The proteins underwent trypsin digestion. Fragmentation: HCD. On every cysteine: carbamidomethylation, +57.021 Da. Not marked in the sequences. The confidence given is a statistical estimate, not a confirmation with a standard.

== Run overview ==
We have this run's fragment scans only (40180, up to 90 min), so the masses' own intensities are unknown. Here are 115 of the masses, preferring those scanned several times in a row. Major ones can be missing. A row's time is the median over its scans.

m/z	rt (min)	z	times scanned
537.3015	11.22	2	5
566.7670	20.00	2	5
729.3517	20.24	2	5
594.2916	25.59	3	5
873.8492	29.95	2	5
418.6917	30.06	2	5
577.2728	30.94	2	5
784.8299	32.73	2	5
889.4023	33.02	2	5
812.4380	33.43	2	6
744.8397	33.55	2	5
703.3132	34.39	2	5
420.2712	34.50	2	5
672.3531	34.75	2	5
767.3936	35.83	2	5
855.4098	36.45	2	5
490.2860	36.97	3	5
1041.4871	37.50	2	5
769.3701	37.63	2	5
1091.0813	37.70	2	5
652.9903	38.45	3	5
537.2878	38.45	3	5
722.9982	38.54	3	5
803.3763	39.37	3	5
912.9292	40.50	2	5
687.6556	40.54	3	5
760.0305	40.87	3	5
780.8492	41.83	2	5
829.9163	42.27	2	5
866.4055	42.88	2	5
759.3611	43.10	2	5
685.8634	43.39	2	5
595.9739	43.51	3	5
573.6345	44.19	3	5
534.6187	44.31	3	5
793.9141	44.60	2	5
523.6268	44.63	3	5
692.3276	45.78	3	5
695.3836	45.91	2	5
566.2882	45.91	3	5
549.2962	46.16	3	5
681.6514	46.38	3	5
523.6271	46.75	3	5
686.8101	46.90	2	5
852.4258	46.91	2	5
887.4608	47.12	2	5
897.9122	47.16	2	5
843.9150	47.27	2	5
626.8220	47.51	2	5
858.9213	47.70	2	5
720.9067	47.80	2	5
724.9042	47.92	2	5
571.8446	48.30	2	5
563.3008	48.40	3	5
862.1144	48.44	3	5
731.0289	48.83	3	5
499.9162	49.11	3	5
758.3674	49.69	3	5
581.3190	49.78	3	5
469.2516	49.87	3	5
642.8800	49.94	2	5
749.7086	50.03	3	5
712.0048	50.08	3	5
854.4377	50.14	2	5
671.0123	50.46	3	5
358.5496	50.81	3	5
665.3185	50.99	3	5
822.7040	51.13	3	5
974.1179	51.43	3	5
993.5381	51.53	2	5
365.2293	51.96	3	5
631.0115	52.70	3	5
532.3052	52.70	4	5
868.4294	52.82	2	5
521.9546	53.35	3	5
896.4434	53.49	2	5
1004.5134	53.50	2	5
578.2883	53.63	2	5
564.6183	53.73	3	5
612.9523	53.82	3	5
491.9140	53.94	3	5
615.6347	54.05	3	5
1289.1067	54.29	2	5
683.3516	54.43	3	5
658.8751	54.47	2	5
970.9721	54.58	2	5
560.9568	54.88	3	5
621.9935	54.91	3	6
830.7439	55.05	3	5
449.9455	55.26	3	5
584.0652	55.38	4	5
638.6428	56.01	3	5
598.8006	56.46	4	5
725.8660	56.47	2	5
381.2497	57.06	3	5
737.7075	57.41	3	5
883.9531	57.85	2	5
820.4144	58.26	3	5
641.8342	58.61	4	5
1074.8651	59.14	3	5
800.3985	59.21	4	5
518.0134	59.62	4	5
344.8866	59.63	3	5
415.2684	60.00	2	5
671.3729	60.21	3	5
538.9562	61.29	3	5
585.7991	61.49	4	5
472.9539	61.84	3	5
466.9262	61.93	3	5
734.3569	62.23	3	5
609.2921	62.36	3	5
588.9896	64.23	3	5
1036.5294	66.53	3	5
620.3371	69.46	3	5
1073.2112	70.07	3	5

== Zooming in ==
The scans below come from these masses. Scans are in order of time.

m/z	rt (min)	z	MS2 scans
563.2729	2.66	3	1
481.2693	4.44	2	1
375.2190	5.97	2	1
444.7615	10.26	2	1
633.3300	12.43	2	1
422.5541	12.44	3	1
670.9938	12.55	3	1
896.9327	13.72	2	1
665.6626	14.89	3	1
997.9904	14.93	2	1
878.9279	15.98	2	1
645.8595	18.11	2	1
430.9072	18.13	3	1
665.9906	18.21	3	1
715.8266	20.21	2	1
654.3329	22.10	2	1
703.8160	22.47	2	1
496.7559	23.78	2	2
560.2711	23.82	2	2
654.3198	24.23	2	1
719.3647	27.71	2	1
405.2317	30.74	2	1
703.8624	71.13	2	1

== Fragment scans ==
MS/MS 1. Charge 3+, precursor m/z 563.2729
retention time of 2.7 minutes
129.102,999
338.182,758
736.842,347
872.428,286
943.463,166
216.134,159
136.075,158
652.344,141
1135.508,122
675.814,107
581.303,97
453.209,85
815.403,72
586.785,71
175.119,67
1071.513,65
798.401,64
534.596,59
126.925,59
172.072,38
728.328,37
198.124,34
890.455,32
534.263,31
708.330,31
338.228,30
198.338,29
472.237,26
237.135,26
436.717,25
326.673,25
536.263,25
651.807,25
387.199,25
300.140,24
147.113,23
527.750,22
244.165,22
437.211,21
What each peak is:
y1: 175.119
y2: 338.182
y3: 453.209
y4: 581.303
y5: 652.344
y5²⁺: 326.673
y6: 815.403
y7: 872.428
y7²⁺: 436.717
y8: 943.463
y8²⁺: 472.237
y9: 1071.513
y9²⁺: 536.263
y10²⁺: 586.785
y12²⁺: 708.330
y13²⁺: 736.842
y14³⁺: 534.263
b2: 216.134
b4: 387.199
b9²⁺: 437.211
b13²⁺: 675.814
y9-NH3²⁺: 527.750
b2-H2O: 198.124
b6-H2O²⁺: 300.140
int(GN): 172.072
imm(Y): 136.075
y14³⁺ 13C: 534.596
Best candidate: SKGNETQAGYAKDYR
Estimated confidence: 99%

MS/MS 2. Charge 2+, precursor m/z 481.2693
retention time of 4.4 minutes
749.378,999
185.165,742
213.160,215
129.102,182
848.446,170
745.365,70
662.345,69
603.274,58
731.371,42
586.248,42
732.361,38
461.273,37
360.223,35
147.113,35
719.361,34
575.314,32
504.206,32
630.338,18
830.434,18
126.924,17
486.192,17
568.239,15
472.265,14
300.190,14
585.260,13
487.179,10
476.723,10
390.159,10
What each peak is:
y1: 147.113
y3: 360.223
y4: 461.273
y5: 575.314
y6: 662.345
y7: 749.378
y8: 848.446
b2: 213.160
b3: 300.190
y1-H2O: 129.102
y7-H2O: 731.371
y8-H2O: 830.434
a2: 185.165
precursor-H2O²⁺: 472.265
int(SSNT): 390.159
Best candidate: IVSSNTNVK
Estimated confidence: 99%

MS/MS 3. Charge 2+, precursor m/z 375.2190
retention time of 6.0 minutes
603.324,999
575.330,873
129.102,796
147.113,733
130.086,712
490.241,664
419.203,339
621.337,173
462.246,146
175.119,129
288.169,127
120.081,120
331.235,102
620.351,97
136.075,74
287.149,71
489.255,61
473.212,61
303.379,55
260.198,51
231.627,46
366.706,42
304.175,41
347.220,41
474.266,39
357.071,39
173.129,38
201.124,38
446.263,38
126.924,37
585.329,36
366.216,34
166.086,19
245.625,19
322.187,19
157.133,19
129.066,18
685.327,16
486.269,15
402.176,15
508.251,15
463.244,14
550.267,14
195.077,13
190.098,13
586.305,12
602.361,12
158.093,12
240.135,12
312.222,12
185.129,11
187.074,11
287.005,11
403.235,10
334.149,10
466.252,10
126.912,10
What each peak is: none
Best candidate: unknown

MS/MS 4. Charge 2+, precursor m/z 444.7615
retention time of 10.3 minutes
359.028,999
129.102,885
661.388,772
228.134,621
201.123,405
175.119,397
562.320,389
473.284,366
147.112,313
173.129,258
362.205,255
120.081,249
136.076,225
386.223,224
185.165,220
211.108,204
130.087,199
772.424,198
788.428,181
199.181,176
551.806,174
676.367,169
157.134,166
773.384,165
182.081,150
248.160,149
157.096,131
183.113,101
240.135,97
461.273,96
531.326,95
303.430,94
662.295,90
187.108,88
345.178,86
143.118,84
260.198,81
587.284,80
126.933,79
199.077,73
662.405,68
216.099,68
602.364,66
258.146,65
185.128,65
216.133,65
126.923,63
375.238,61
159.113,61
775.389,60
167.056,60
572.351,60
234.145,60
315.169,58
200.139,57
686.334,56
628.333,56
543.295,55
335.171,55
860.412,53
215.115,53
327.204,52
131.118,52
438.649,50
What each peak is:
y1: 147.112
y2: 248.160
y3: 362.205
y4: 461.273
y5: 562.320
y6: 661.388
b2: 228.134
b3: 327.204
y1-H2O: 129.102
y1-NH3: 130.087
y3-NH3: 345.178
y7-NH3: 772.424
y7-H2O²⁺: 386.223
b2-NH3: 211.108
a2: 200.139
int(TVN): 315.169
Best candidate: VQVTVNTK
Estimated confidence: 95%

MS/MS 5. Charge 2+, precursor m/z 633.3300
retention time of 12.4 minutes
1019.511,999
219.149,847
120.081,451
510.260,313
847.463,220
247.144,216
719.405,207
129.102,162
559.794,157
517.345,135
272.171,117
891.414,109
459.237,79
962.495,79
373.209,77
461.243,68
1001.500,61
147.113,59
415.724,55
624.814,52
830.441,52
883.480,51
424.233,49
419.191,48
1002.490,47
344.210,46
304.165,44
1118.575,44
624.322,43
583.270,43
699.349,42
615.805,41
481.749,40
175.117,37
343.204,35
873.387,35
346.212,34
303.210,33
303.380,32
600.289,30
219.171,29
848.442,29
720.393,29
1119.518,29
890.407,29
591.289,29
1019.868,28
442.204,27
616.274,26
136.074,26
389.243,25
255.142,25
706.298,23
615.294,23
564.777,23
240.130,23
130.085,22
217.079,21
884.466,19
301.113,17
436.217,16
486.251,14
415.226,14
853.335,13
What each peak is:
y1: 147.113
y2: 303.210
y4: 517.345
y6: 719.405
y7: 847.463
y7²⁺: 424.233
y8: 962.495
y8²⁺: 481.749
y9: 1019.511
y9²⁺: 510.260
y10: 1118.575
y10²⁺: 559.794
b2: 247.144
b3: 304.165
b4: 419.191
y1-H2O: 129.102
y1-NH3: 130.085
y7-NH3: 830.441
y7-H2O²⁺: 415.226
y7-NH3²⁺: 415.724
y9-H2O: 1001.500
y9-NH3: 1002.490
b6-H2O: 616.274
a2: 219.149
precursor-H2O²⁺: 624.322
precursor-NH3²⁺: 624.814
int(GDQ): 301.113
imm(F): 120.081
Best candidate: FVGDQSDTLRK
Estimated confidence: 99%

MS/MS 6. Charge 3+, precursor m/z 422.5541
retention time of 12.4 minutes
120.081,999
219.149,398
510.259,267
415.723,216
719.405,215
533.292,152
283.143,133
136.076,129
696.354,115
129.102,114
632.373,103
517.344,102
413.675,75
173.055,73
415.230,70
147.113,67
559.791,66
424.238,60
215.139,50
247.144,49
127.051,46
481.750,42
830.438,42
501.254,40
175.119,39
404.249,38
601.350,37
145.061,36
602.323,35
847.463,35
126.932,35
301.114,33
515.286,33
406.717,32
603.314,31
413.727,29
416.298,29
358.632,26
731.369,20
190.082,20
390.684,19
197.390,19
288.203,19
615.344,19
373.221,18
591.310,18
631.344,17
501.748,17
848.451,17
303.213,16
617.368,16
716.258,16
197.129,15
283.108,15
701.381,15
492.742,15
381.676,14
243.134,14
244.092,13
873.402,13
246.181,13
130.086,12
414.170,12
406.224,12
Same neutral mass as scan 5, in a different charge state and at about the same time. Shared peaks include that scan's y2, y4, y6, y7, y7²⁺, y8²⁺, y9²⁺ and y10²⁺.
What each peak is:
y1: 147.113
y2: 303.213
y3: 416.298
y4: 517.344
y5: 632.373
y6: 719.405
y7: 847.463
y7²⁺: 424.238
y8²⁺: 481.750
y9²⁺: 510.259
y10²⁺: 559.791
b2: 247.144
y1-H2O: 129.102
y1-NH3: 130.086
y5-NH3: 615.344
y7-NH3: 830.438
y7-H2O²⁺: 415.230
y7-NH3²⁺: 415.723
y9-H2O²⁺: 501.254
y9-NH3²⁺: 501.748
a2: 219.149
int(GD-CO): 145.061
int(GD): 173.055
int(TL-H2O): 197.129
int(TL): 215.139
int(DQ): 244.092
int(GDQ): 301.114
imm(F): 120.081
Best candidate: FVGDQSDTLRK
Estimated confidence: 99%

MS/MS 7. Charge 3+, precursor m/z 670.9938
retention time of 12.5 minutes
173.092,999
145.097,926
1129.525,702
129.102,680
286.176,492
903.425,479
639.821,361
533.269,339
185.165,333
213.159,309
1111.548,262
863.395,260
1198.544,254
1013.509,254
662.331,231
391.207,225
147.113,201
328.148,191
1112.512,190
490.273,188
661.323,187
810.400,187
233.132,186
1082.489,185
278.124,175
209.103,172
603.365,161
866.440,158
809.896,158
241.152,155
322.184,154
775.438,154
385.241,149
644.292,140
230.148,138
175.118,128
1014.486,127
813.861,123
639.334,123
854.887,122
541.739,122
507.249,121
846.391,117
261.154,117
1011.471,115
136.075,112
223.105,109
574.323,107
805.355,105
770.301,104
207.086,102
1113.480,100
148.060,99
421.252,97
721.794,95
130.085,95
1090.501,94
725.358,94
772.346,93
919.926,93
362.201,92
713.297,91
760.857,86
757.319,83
What each peak is:
y1: 147.113
y2: 261.154
y3: 362.201
y5: 533.269
y6: 661.323
y8: 846.391
y9: 903.425
y11: 1129.525
y13²⁺: 721.794
y14²⁺: 757.319
y15²⁺: 813.861
y16²⁺: 863.395
y17²⁺: 919.926
b2: 173.092
b3: 286.176
b4: 385.241
y1-H2O: 129.102
y1-NH3: 130.085
y6-NH3: 644.292
y7-NH3: 772.346
y11-NH3: 1112.512
y13-NH3²⁺: 713.297
y15-NH3²⁺: 805.355
y16-NH3²⁺: 854.887
a2: 145.097
int(IV-CO): 185.165
int(IV): 213.159
Best candidate: TAIVIAH(ox)CPEGGQQGNTNK
Estimated confidence: 70%
Alternatives: TAIVIAHCP(ox)EGGQQGNTNK [5%]; other [25%]
The site of the modification is ambiguous.

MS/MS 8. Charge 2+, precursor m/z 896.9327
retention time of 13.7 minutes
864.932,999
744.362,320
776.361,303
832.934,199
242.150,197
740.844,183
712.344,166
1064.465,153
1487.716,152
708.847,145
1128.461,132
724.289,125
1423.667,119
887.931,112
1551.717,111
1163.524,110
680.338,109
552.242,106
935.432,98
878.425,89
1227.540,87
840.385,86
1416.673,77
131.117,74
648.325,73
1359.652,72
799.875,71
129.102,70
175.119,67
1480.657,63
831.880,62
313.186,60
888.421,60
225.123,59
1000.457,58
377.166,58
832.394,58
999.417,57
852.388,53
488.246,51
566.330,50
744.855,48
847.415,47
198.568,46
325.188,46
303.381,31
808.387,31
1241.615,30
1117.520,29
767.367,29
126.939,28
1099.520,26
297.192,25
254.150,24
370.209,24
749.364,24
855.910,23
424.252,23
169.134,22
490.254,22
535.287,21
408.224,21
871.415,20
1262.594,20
What each peak is:
y1: 175.119
y4: 552.242
y6: 724.289
y7: 852.388
y8: 999.417
y9: 1128.461
y10: 1227.540
y12: 1423.667
y12²⁺: 712.344
y13: 1480.657
y13²⁺: 740.844
y14: 1551.717
y14²⁺: 776.361
y15²⁺: 840.385
b2: 242.150
b3: 313.186
b4: 370.209
b6: 566.330
b10²⁺: 535.287
b12: 1241.615
y4-CH4SO: 488.246
y9-CH4SO: 1064.465
y11-CH4SO: 1262.594
y12-CH4SO: 1359.652
y13-CH4SO: 1416.673
y13-CH4SO²⁺: 708.847
y14-CH4SO: 1487.716
y14-CH4SO²⁺: 744.362
y14-H2O²⁺: 767.367
y15-CH4SO²⁺: 808.387
y15-NH3²⁺: 831.880
b2-NH3: 225.123
precursor-CH4SO²⁺: 864.932
precursor-H2O²⁺: 887.931
precursor-NH3²⁺: 888.421
int(GPV): 254.150
int(AGPV): 325.188
Best candidate: IQAGPVVEM(ox)KGDEM(ox)TR
Estimated confidence: 99%

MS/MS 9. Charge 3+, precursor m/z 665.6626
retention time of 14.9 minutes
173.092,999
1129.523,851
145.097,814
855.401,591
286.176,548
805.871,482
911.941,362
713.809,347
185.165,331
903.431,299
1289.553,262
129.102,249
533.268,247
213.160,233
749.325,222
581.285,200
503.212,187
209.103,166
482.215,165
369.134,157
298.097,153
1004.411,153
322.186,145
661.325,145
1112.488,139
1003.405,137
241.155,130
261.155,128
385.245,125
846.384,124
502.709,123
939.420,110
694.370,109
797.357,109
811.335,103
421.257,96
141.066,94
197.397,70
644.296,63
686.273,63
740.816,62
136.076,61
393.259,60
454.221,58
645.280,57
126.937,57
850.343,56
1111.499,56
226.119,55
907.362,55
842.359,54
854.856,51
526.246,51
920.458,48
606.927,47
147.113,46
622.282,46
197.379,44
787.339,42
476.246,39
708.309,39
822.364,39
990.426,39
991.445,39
What each peak is:
y1: 147.113
y2: 261.155
y4: 476.246
y5: 533.268
y6: 661.325
y9: 903.431
y11: 1129.523
y12: 1289.553
y12²⁺: 645.280
y13²⁺: 713.809
y14²⁺: 749.325
y15²⁺: 805.871
y16²⁺: 855.401
y17²⁺: 911.941
b2: 173.092
b3: 286.176
b4: 385.245
y1-H2O: 129.102
y6-NH3: 644.296
y11-NH3: 1112.488
y14-NH3²⁺: 740.816
y15-NH3²⁺: 797.357
a2: 145.097
int(IV-CO): 185.165
int(AH): 209.103
int(IV): 213.160
int(HC): 298.097
int(IAH): 322.186
int(AHC): 369.134
int(VIAH): 421.257
int(IAHC): 482.215
Best candidate: TAIVIAHCPEGGQQGNTNK
Estimated confidence: 99%

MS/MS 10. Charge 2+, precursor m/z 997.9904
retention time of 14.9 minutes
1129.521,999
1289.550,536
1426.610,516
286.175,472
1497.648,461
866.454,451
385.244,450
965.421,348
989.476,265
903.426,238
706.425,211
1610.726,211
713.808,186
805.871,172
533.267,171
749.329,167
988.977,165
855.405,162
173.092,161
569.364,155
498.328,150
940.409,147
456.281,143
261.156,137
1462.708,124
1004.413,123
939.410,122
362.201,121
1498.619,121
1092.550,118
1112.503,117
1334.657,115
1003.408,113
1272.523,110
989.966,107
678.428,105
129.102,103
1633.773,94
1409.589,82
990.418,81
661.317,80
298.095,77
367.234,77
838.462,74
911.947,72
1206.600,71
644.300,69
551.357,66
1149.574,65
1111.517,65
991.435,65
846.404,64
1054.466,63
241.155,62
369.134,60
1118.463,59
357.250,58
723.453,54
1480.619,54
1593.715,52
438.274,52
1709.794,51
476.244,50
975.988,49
The same neutral mass as scan 9, in a different charge state and at about the same time. Recurring here: that scan's y9, y11, y12, y13²⁺, y14²⁺, y15²⁺, y16²⁺ and y17²⁺.
What each peak is:
y2: 261.156
y3: 362.201
y4: 476.244
y5: 533.267
y8: 846.404
y9: 903.426
y11: 1129.521
y12: 1289.550
y13: 1426.610
y13²⁺: 713.808
y14: 1497.648
y14²⁺: 749.329
y15: 1610.726
y15²⁺: 805.871
y16: 1709.794
y16²⁺: 855.405
y17²⁺: 911.947
b2: 173.092
b3: 286.175
b4: 385.244
b5: 498.328
b6: 569.364
b7: 706.425
b8: 866.454
b10: 1092.550
b11: 1149.574
b12: 1206.600
b13: 1334.657
b14: 1462.708
b16: 1633.773
y1-H2O: 129.102
y6-NH3: 644.300
y11-H2O: 1111.517
y11-NH3: 1112.503
y12-NH3: 1272.523
y13-NH3: 1409.589
y14-NH3: 1480.619
y15-NH3: 1593.715
b4-H2O: 367.234
b6-H2O: 551.357
a4: 357.250
a7: 678.428
a8: 838.462
precursor-H2O²⁺: 988.977
precursor-NH3²⁺: 989.476
int(HC): 298.095
int(AHC): 369.134
Best candidate: TAIVIAHCPEGGQQGNTNK
Estimated confidence: 99%

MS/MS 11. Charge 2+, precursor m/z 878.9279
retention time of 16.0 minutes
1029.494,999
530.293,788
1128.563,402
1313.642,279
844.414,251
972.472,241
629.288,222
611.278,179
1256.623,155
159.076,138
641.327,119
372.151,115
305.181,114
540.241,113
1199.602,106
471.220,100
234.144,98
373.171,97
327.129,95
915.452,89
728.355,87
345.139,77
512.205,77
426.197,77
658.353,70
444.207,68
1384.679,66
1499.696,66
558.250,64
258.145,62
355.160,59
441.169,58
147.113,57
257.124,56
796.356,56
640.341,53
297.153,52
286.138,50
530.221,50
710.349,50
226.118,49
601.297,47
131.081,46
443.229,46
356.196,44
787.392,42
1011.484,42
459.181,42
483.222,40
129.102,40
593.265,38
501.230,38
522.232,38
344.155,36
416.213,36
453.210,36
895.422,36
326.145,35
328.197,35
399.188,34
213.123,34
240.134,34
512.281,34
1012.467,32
What each peak is:
y1: 147.113
y2: 234.144
y3: 305.181
y5: 530.293
y6: 658.353
y7: 787.392
y8: 844.414
y9: 915.452
y10: 972.472
y11: 1029.494
y12: 1128.563
y13: 1199.602
y14: 1256.623
y15: 1313.642
y16: 1384.679
y17: 1499.696
b2: 159.076
b3: 258.145
b4: 373.171
b5: 444.207
b6: 501.230
b7: 558.250
b8: 629.288
b9: 728.355
y1-H2O: 129.102
y4-NH3: 416.213
y5-H2O: 512.281
y6-H2O: 640.341
y6-NH3: 641.327
y11-H2O: 1011.484
y11-NH3: 1012.467
b3-H2O: 240.134
b4-H2O: 355.160
b5-H2O: 426.197
b6-H2O: 483.222
b7-H2O: 540.241
b8-H2O: 611.278
b9-H2O: 710.349
b12-H2O: 895.422
a2: 131.081
a8: 601.297
int(QP): 226.118
int(AGGA): 257.124
int(AVD): 286.138
int(PQA): 297.153
Best candidate: SAVDAGGAVGGAGEQPQASK
Estimated confidence: 99%

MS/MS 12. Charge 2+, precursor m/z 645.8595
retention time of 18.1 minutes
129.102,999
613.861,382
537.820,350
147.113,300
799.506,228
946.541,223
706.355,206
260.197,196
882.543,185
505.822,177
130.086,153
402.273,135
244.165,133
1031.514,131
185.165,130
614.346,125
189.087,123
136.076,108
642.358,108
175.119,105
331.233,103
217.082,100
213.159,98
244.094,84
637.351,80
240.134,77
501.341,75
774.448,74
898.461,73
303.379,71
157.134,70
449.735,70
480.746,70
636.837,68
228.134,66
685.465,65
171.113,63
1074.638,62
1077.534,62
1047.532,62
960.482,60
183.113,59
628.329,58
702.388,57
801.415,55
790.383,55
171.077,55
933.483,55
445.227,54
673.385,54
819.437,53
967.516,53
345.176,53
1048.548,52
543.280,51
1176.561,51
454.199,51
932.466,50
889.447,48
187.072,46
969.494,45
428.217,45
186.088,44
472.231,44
What each peak is:
y1: 147.113
y2: 260.197
y3: 331.233
y4: 402.273
y5: 501.341
y7: 685.465
y8: 799.506
y9: 946.541
y10: 1074.638
y10²⁺: 537.820
b2: 217.082
b3: 345.176
b7: 790.383
b8: 889.447
b8²⁺: 445.227
b9: 960.482
b9²⁺: 480.746
b10: 1031.514
y1-H2O: 129.102
y1-NH3: 130.086
y9-CH4SO: 882.543
y10-CH4SO²⁺: 505.822
b4-CH4SO: 428.217
b9-NH3²⁺: 472.231
b10-CH4SO: 967.516
a2: 189.087
precursor-CH4SO²⁺: 613.861
precursor-NH3²⁺: 637.351
Best candidate: SEKM(ox)NALVAAIK
Estimated confidence: 99%

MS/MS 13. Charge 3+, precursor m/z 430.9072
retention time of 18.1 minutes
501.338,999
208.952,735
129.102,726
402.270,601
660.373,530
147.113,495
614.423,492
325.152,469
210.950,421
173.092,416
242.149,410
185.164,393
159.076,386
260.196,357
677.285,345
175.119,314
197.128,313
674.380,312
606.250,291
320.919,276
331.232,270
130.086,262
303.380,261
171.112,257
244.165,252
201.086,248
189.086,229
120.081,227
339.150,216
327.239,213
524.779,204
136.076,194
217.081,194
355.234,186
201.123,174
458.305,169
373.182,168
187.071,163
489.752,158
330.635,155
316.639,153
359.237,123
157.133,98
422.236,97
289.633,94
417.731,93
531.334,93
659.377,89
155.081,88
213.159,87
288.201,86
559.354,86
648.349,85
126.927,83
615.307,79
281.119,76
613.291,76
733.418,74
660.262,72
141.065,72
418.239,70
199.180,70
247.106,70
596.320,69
The same neutral mass as scan 12, in a different charge state and at about the same time. The peaks in common include that scan's b2, y1, y2, y3, y4 and y5.
What each peak is:
y1: 147.113
y2: 260.196
y3: 331.232
y4: 402.270
y5: 501.338
y6: 614.423
b2: 217.081
b3²⁺: 173.092
b5: 606.250
b6: 677.285
b6²⁺: 339.150
y1-H2O: 129.102
y1-NH3: 130.086
b6-CH4SO: 613.291
b6-NH3: 660.262
b6-NH3²⁺: 330.635
a2: 189.086
int(VAA): 242.149
int(ALVA): 355.234
Best candidate: SEKM(ox)NALVAAIK
Estimated confidence: 99%

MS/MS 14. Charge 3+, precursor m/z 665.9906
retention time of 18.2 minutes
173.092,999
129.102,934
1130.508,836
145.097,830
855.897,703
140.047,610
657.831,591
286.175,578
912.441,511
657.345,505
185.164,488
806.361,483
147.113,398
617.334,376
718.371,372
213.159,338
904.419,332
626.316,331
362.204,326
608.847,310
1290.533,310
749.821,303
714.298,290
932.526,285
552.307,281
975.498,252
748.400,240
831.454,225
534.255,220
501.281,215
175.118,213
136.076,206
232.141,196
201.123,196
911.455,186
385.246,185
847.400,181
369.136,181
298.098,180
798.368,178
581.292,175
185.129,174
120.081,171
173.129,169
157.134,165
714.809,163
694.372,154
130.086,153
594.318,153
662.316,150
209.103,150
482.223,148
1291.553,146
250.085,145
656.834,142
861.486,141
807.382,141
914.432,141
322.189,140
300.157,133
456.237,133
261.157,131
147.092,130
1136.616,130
Relative to scan 10, the neutral mass is about 0.98 Da heavier. The peaks in common include scan 10's b2, b3, b4, y2 and y3. Shifted by that mass: that scan's y5 to 534.255, y8 to 847.400, y9 to 904.419, y11 to 1130.508, y12 to 1290.533.
What each peak is:
y1: 147.113
y2: 261.157
y3: 362.204
y5: 534.255
y6: 662.316
y8: 847.400
y9: 904.419
y11: 1130.508
y12: 1290.533
y13²⁺: 714.298
y14²⁺: 749.821
y15²⁺: 806.361
y16²⁺: 855.897
y17²⁺: 912.441
b2: 173.092
b3: 286.175
b4: 385.246
y1-H2O: 129.102
y1-NH3: 130.086
a2: 145.097
int(AI-CO): 157.134
int(AI): 185.129
int(IV-CO): 185.164
int(AH): 209.103
int(IV): 213.159
int(HC): 298.098
int(IAH): 322.189
int(AHC): 369.136
Best candidate: TAIVIAHCPEGGQQGN(deam)TNK
Estimated confidence: 95%

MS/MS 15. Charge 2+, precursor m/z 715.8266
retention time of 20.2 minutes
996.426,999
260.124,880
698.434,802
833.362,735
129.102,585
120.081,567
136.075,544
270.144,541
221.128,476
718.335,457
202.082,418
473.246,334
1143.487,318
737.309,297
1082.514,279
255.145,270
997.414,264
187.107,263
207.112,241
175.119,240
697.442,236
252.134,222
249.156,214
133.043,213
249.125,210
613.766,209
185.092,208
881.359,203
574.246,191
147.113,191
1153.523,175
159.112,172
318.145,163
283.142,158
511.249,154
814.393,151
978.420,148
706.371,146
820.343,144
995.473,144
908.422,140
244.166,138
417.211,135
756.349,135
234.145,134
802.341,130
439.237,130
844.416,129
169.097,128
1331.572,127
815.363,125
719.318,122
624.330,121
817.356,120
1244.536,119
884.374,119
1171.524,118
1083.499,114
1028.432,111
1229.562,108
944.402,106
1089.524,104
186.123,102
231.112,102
What each peak is:
y1: 147.113
y2: 234.145
y4: 511.249
y5: 624.330
y8: 995.473
y9: 1082.514
y10: 1229.562
b2: 202.082
y1-H2O: 129.102
imm(F): 120.081
imm(Y): 136.075
Best candidate: SNFSDQQLNYSK
Estimated confidence: 85%
Alternatives: other [15%]

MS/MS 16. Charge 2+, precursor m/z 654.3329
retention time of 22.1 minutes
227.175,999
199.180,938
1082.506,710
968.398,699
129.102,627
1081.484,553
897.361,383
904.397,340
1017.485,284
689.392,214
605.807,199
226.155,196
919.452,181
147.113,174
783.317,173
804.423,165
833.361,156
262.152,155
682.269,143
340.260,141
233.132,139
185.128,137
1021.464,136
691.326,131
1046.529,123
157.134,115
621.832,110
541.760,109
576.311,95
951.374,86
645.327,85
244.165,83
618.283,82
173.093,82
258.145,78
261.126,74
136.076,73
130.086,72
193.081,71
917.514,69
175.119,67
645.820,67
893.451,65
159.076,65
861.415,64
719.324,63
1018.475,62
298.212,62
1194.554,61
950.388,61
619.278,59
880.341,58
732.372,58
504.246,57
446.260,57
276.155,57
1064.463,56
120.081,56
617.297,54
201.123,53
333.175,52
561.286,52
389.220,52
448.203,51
What each peak is:
y1: 147.113
y3: 333.175
y4: 448.203
y6: 682.269
y7: 783.317
y8: 897.361
y9: 968.398
y10: 1081.484
y11: 1194.554
b2: 227.175
b3: 340.260
b10: 1046.529
y1-H2O: 129.102
y1-NH3: 130.086
y7-CH4SO: 719.324
y8-CH4SO: 833.361
y8-NH3: 880.341
y9-CH4SO: 904.397
y9-H2O: 950.388
y9-NH3: 951.374
y10-CH4SO: 1017.485
y10-NH3: 1064.463
a2: 199.180
precursor-H2O²⁺: 645.327
precursor-NH3²⁺: 645.820
int(IA-CO): 157.134
int(IA): 185.128
int(LIA): 298.212
Best candidate: ILIANTSM(ox)DADK
Estimated confidence: 90%

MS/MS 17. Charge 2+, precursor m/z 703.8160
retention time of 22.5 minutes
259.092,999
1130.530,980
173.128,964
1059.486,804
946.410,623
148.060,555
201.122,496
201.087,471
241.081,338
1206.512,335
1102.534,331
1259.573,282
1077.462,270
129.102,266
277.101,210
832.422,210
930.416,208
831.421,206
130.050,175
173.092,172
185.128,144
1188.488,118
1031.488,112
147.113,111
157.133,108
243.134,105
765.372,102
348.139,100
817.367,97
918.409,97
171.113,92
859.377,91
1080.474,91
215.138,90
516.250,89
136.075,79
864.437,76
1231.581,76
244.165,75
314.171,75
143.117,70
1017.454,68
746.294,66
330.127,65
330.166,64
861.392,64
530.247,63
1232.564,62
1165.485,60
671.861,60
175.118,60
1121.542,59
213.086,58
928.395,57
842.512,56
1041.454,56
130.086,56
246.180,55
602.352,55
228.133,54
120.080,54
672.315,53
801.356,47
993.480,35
What each peak is:
y1: 148.060
y2: 277.101
y3: 348.139
y7: 861.392
y9: 1077.462
y10: 1206.512
b2: 201.122
b3: 330.166
b7: 817.367
b8: 946.410
b9: 1059.486
b9²⁺: 530.247
b10: 1130.530
b11: 1259.573
y1-H2O: 130.050
y2-H2O: 259.092
y3-H2O: 330.127
y10-H2O: 1188.488
b8-H2O: 928.395
a2: 173.128
a8: 918.409
a10: 1102.534
a11: 1231.581
int(LA-CO): 157.133
int(AE-CO): 173.092
int(LA): 185.128
int(AE): 201.087
int(LE-CO): 215.138
int(LE): 243.134
int(ELA): 314.171
Best candidate: SLESERDELAEE
Estimated confidence: 99%

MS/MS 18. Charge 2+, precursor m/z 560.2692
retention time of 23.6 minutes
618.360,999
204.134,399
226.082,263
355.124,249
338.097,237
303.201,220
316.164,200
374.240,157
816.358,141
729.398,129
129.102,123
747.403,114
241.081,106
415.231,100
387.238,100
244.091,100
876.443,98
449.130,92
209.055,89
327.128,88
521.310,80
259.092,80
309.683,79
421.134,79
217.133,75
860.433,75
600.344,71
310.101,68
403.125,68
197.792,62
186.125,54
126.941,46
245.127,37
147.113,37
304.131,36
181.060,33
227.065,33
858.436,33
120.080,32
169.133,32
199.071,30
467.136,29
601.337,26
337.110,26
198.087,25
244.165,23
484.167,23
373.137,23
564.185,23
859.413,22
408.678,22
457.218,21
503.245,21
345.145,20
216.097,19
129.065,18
What each peak is:
y1: 147.113
y2: 204.134
y3: 303.201
y4: 374.240
y5: 521.310
y6: 618.360
y6²⁺: 309.683
y7: 747.403
y8: 876.443
b2: 244.091
b3: 373.137
y1-H2O: 129.102
y2-H2O: 186.125
y6-NH3: 601.337
y7-H2O: 729.398
y8-H2O: 858.436
y8-NH3: 859.413
b2-H2O: 226.082
b2-NH3: 227.065
b3-H2O: 355.124
b4-H2O: 484.167
a2: 216.097
a3: 345.145
int(PF-CO): 217.133
int(EE-H2O): 241.081
int(PF): 245.127
int(EE): 259.092
int(PFA): 316.164
int(PFAV): 415.231
imm(F): 120.080
Best candidate: ENEEPFAVGK
Estimated confidence: 99%

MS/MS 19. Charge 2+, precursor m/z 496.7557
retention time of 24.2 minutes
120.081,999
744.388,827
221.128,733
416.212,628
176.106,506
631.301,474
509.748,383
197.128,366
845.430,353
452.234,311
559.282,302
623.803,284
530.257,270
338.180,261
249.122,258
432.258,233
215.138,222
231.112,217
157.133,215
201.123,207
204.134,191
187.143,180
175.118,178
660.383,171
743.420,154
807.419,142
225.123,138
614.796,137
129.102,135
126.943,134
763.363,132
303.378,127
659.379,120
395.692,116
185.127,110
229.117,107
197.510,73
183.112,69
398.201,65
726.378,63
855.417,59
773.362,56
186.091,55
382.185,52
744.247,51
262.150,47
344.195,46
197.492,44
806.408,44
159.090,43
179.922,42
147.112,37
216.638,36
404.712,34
What each peak is:
y1: 147.112
y2: 204.134
y4: 416.212
y5: 530.257
y6: 631.301
y7: 744.388
y8: 845.430
b2: 249.122
y1-H2O: 129.102
y4-H2O: 398.201
y7-H2O: 726.378
b2-H2O: 231.112
b3-H2O: 344.195
b5-H2O: 559.282
a2: 221.128
int(TL-CO): 187.143
int(TL-H2O): 197.128
int(TL): 215.138
imm(F): 120.081
Best candidate: FTLTNPDGK
Estimated confidence: 99%

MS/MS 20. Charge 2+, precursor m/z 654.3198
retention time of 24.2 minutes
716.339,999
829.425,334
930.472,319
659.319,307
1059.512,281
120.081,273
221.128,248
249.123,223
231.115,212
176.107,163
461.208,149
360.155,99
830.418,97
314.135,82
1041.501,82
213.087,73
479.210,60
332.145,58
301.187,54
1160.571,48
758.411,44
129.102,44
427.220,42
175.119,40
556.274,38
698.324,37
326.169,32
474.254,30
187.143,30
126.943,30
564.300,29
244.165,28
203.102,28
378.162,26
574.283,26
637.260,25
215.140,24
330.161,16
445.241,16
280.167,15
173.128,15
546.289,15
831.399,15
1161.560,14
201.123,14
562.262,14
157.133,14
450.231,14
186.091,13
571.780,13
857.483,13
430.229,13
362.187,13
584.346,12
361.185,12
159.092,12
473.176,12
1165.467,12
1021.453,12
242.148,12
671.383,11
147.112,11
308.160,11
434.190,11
What each peak is:
y1: 147.112
y2: 244.165
y3: 301.187
y5: 562.262
y6: 659.319
y6²⁺: 330.161
y7: 716.339
y8: 829.425
y9: 930.472
y10: 1059.512
y11: 1160.571
b2: 249.123
b3: 378.162
b4: 479.210
y1-H2O: 129.102
y7-H2O: 698.324
y10-H2O: 1041.501
y11-H2O²⁺: 571.780
b2-H2O: 231.115
b3-H2O: 360.155
b4-H2O: 461.208
b5-H2O: 574.283
a2: 221.128
int(TL-CO): 187.143
int(TL): 215.140
int(TET-H2O): 314.135
int(TET): 332.145
imm(F): 120.081
Best candidate: FTETLGPTCGPK
Estimated confidence: 99%

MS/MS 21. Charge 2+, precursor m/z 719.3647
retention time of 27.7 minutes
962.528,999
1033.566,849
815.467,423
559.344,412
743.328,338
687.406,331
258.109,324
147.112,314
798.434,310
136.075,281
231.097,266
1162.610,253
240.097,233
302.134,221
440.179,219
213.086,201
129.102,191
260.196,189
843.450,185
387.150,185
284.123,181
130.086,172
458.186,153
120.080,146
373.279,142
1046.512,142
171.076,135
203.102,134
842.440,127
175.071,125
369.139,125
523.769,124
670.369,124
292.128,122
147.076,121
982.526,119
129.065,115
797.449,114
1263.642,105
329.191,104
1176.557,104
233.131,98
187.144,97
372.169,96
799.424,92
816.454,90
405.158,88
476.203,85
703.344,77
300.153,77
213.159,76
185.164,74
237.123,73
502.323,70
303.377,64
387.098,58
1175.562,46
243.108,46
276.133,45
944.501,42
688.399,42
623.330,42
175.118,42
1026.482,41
What each peak is:
y1: 147.112
y2: 260.196
y3: 373.279
y4: 502.323
y5: 559.344
y6: 687.406
y7: 815.467
y8: 962.528
y9: 1033.566
y10: 1162.610
y11: 1263.642
b2: 175.071
b4: 405.158
b5: 476.203
y1-H2O: 129.102
y1-NH3: 130.086
y6-NH3: 670.369
y7-H2O: 797.449
y7-NH3: 798.434
y11-H2O²⁺: 623.330
b3-H2O: 258.109
b4-H2O: 387.150
b5-H2O: 458.186
a2: 147.076
int(TE-CO): 203.102
int(TE-H2O): 213.086
int(TE): 231.097
int(FQ): 276.133
int(TEA-H2O): 284.123
int(GEI): 300.153
int(TEA): 302.134
imm(F): 120.080
Best candidate: SSTEAFQQGEIIK
Estimated confidence: 99%

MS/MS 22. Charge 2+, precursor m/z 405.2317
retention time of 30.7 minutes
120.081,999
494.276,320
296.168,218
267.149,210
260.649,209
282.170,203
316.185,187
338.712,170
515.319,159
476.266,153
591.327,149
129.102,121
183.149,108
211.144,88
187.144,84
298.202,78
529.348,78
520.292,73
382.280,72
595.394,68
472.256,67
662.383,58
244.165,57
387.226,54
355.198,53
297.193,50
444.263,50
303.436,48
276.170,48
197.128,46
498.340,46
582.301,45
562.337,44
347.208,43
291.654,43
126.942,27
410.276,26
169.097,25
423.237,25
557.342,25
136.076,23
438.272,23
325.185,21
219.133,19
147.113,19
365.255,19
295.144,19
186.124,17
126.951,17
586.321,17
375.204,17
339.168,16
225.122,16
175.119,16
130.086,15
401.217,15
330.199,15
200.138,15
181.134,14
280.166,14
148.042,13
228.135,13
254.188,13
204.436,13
What each peak is:
y2: 219.133
y3: 316.185
y4: 387.226
y5: 515.319
y6: 662.383
b2: 295.144
b3: 423.237
b4: 494.276
b5: 591.327
b5²⁺: 296.168
b4-H2O: 476.266
a2: 267.149
int(AP): 169.097
int(PI-CO): 183.149
int(KA): 200.138
int(PI): 211.144
int(FK): 276.170
int(KAP): 297.193
int(FKA): 347.208
int(KAPI): 410.276
int(FKAP): 444.263
imm(F): 120.081
Best candidate: FFKAPIS
Estimated confidence: 98%

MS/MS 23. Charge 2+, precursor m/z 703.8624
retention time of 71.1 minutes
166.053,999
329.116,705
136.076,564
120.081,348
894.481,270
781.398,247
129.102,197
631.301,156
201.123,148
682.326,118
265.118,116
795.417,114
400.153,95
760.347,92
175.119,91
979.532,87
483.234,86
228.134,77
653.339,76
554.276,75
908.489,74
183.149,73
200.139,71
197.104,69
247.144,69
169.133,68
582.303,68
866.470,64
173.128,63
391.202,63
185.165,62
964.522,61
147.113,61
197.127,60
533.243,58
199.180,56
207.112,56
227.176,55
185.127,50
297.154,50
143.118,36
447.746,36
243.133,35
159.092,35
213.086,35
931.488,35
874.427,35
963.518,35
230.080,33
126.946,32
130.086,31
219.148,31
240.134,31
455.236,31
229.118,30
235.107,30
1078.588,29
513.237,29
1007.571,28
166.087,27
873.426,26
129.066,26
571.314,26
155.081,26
What each peak is:
y1: 166.053
y2: 329.116
y3: 400.153
y4: 513.237
b2: 197.127
b6: 582.303
b7: 653.339
b8: 781.398
b9: 894.481
b10: 1007.571
y2-CH4SO: 265.118
a2: 169.133
int(AG): 129.066
int(LA): 185.127
int(IL-CO): 199.180
int(AY-CO): 207.112
int(IL): 227.176
int(AY): 235.107
int(PAA): 240.134
int(PAAG): 297.154
int(PAAGW): 483.234
imm(Y): 136.076
imm(W): 159.092
Best candidate: VPAAGWAQILAYM(ox)
Estimated confidence: 99%

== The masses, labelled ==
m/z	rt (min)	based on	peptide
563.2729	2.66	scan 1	SKGNETQAGYAKDYR
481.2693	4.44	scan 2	IVSSNTNVK
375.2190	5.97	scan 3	unknown
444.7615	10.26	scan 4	VQVTVNTK
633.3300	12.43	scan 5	FVGDQSDTLRK
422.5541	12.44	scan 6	FVGDQSDTLRK
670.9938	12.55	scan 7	TAIVIAH(ox)CPEGGQQGNTNK (uncertain)
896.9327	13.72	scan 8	IQAGPVVEM(ox)KGDEM(ox)TR
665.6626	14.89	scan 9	TAIVIAHCPEGGQQGNTNK
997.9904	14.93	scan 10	TAIVIAHCPEGGQQGNTNK
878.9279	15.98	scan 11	SAVDAGGAVGGAGEQPQASK
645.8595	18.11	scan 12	SEKM(ox)NALVAAIK
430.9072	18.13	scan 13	SEKM(ox)NALVAAIK
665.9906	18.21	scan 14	TAIVIAHCPEGGQQGN(deam)TNK
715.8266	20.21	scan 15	SNFSDQQLNYSK
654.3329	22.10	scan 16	ILIANTSM(ox)DADK
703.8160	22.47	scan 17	SLESERDELAEE
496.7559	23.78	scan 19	FTLTNPDGK
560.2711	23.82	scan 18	ENEEPFAVGK
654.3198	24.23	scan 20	FTETLGPTCGPK
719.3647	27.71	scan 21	SSTEAFQQGEIIK
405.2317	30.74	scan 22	FFKAPIS
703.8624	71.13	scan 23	VPAAGWAQILAYM(ox)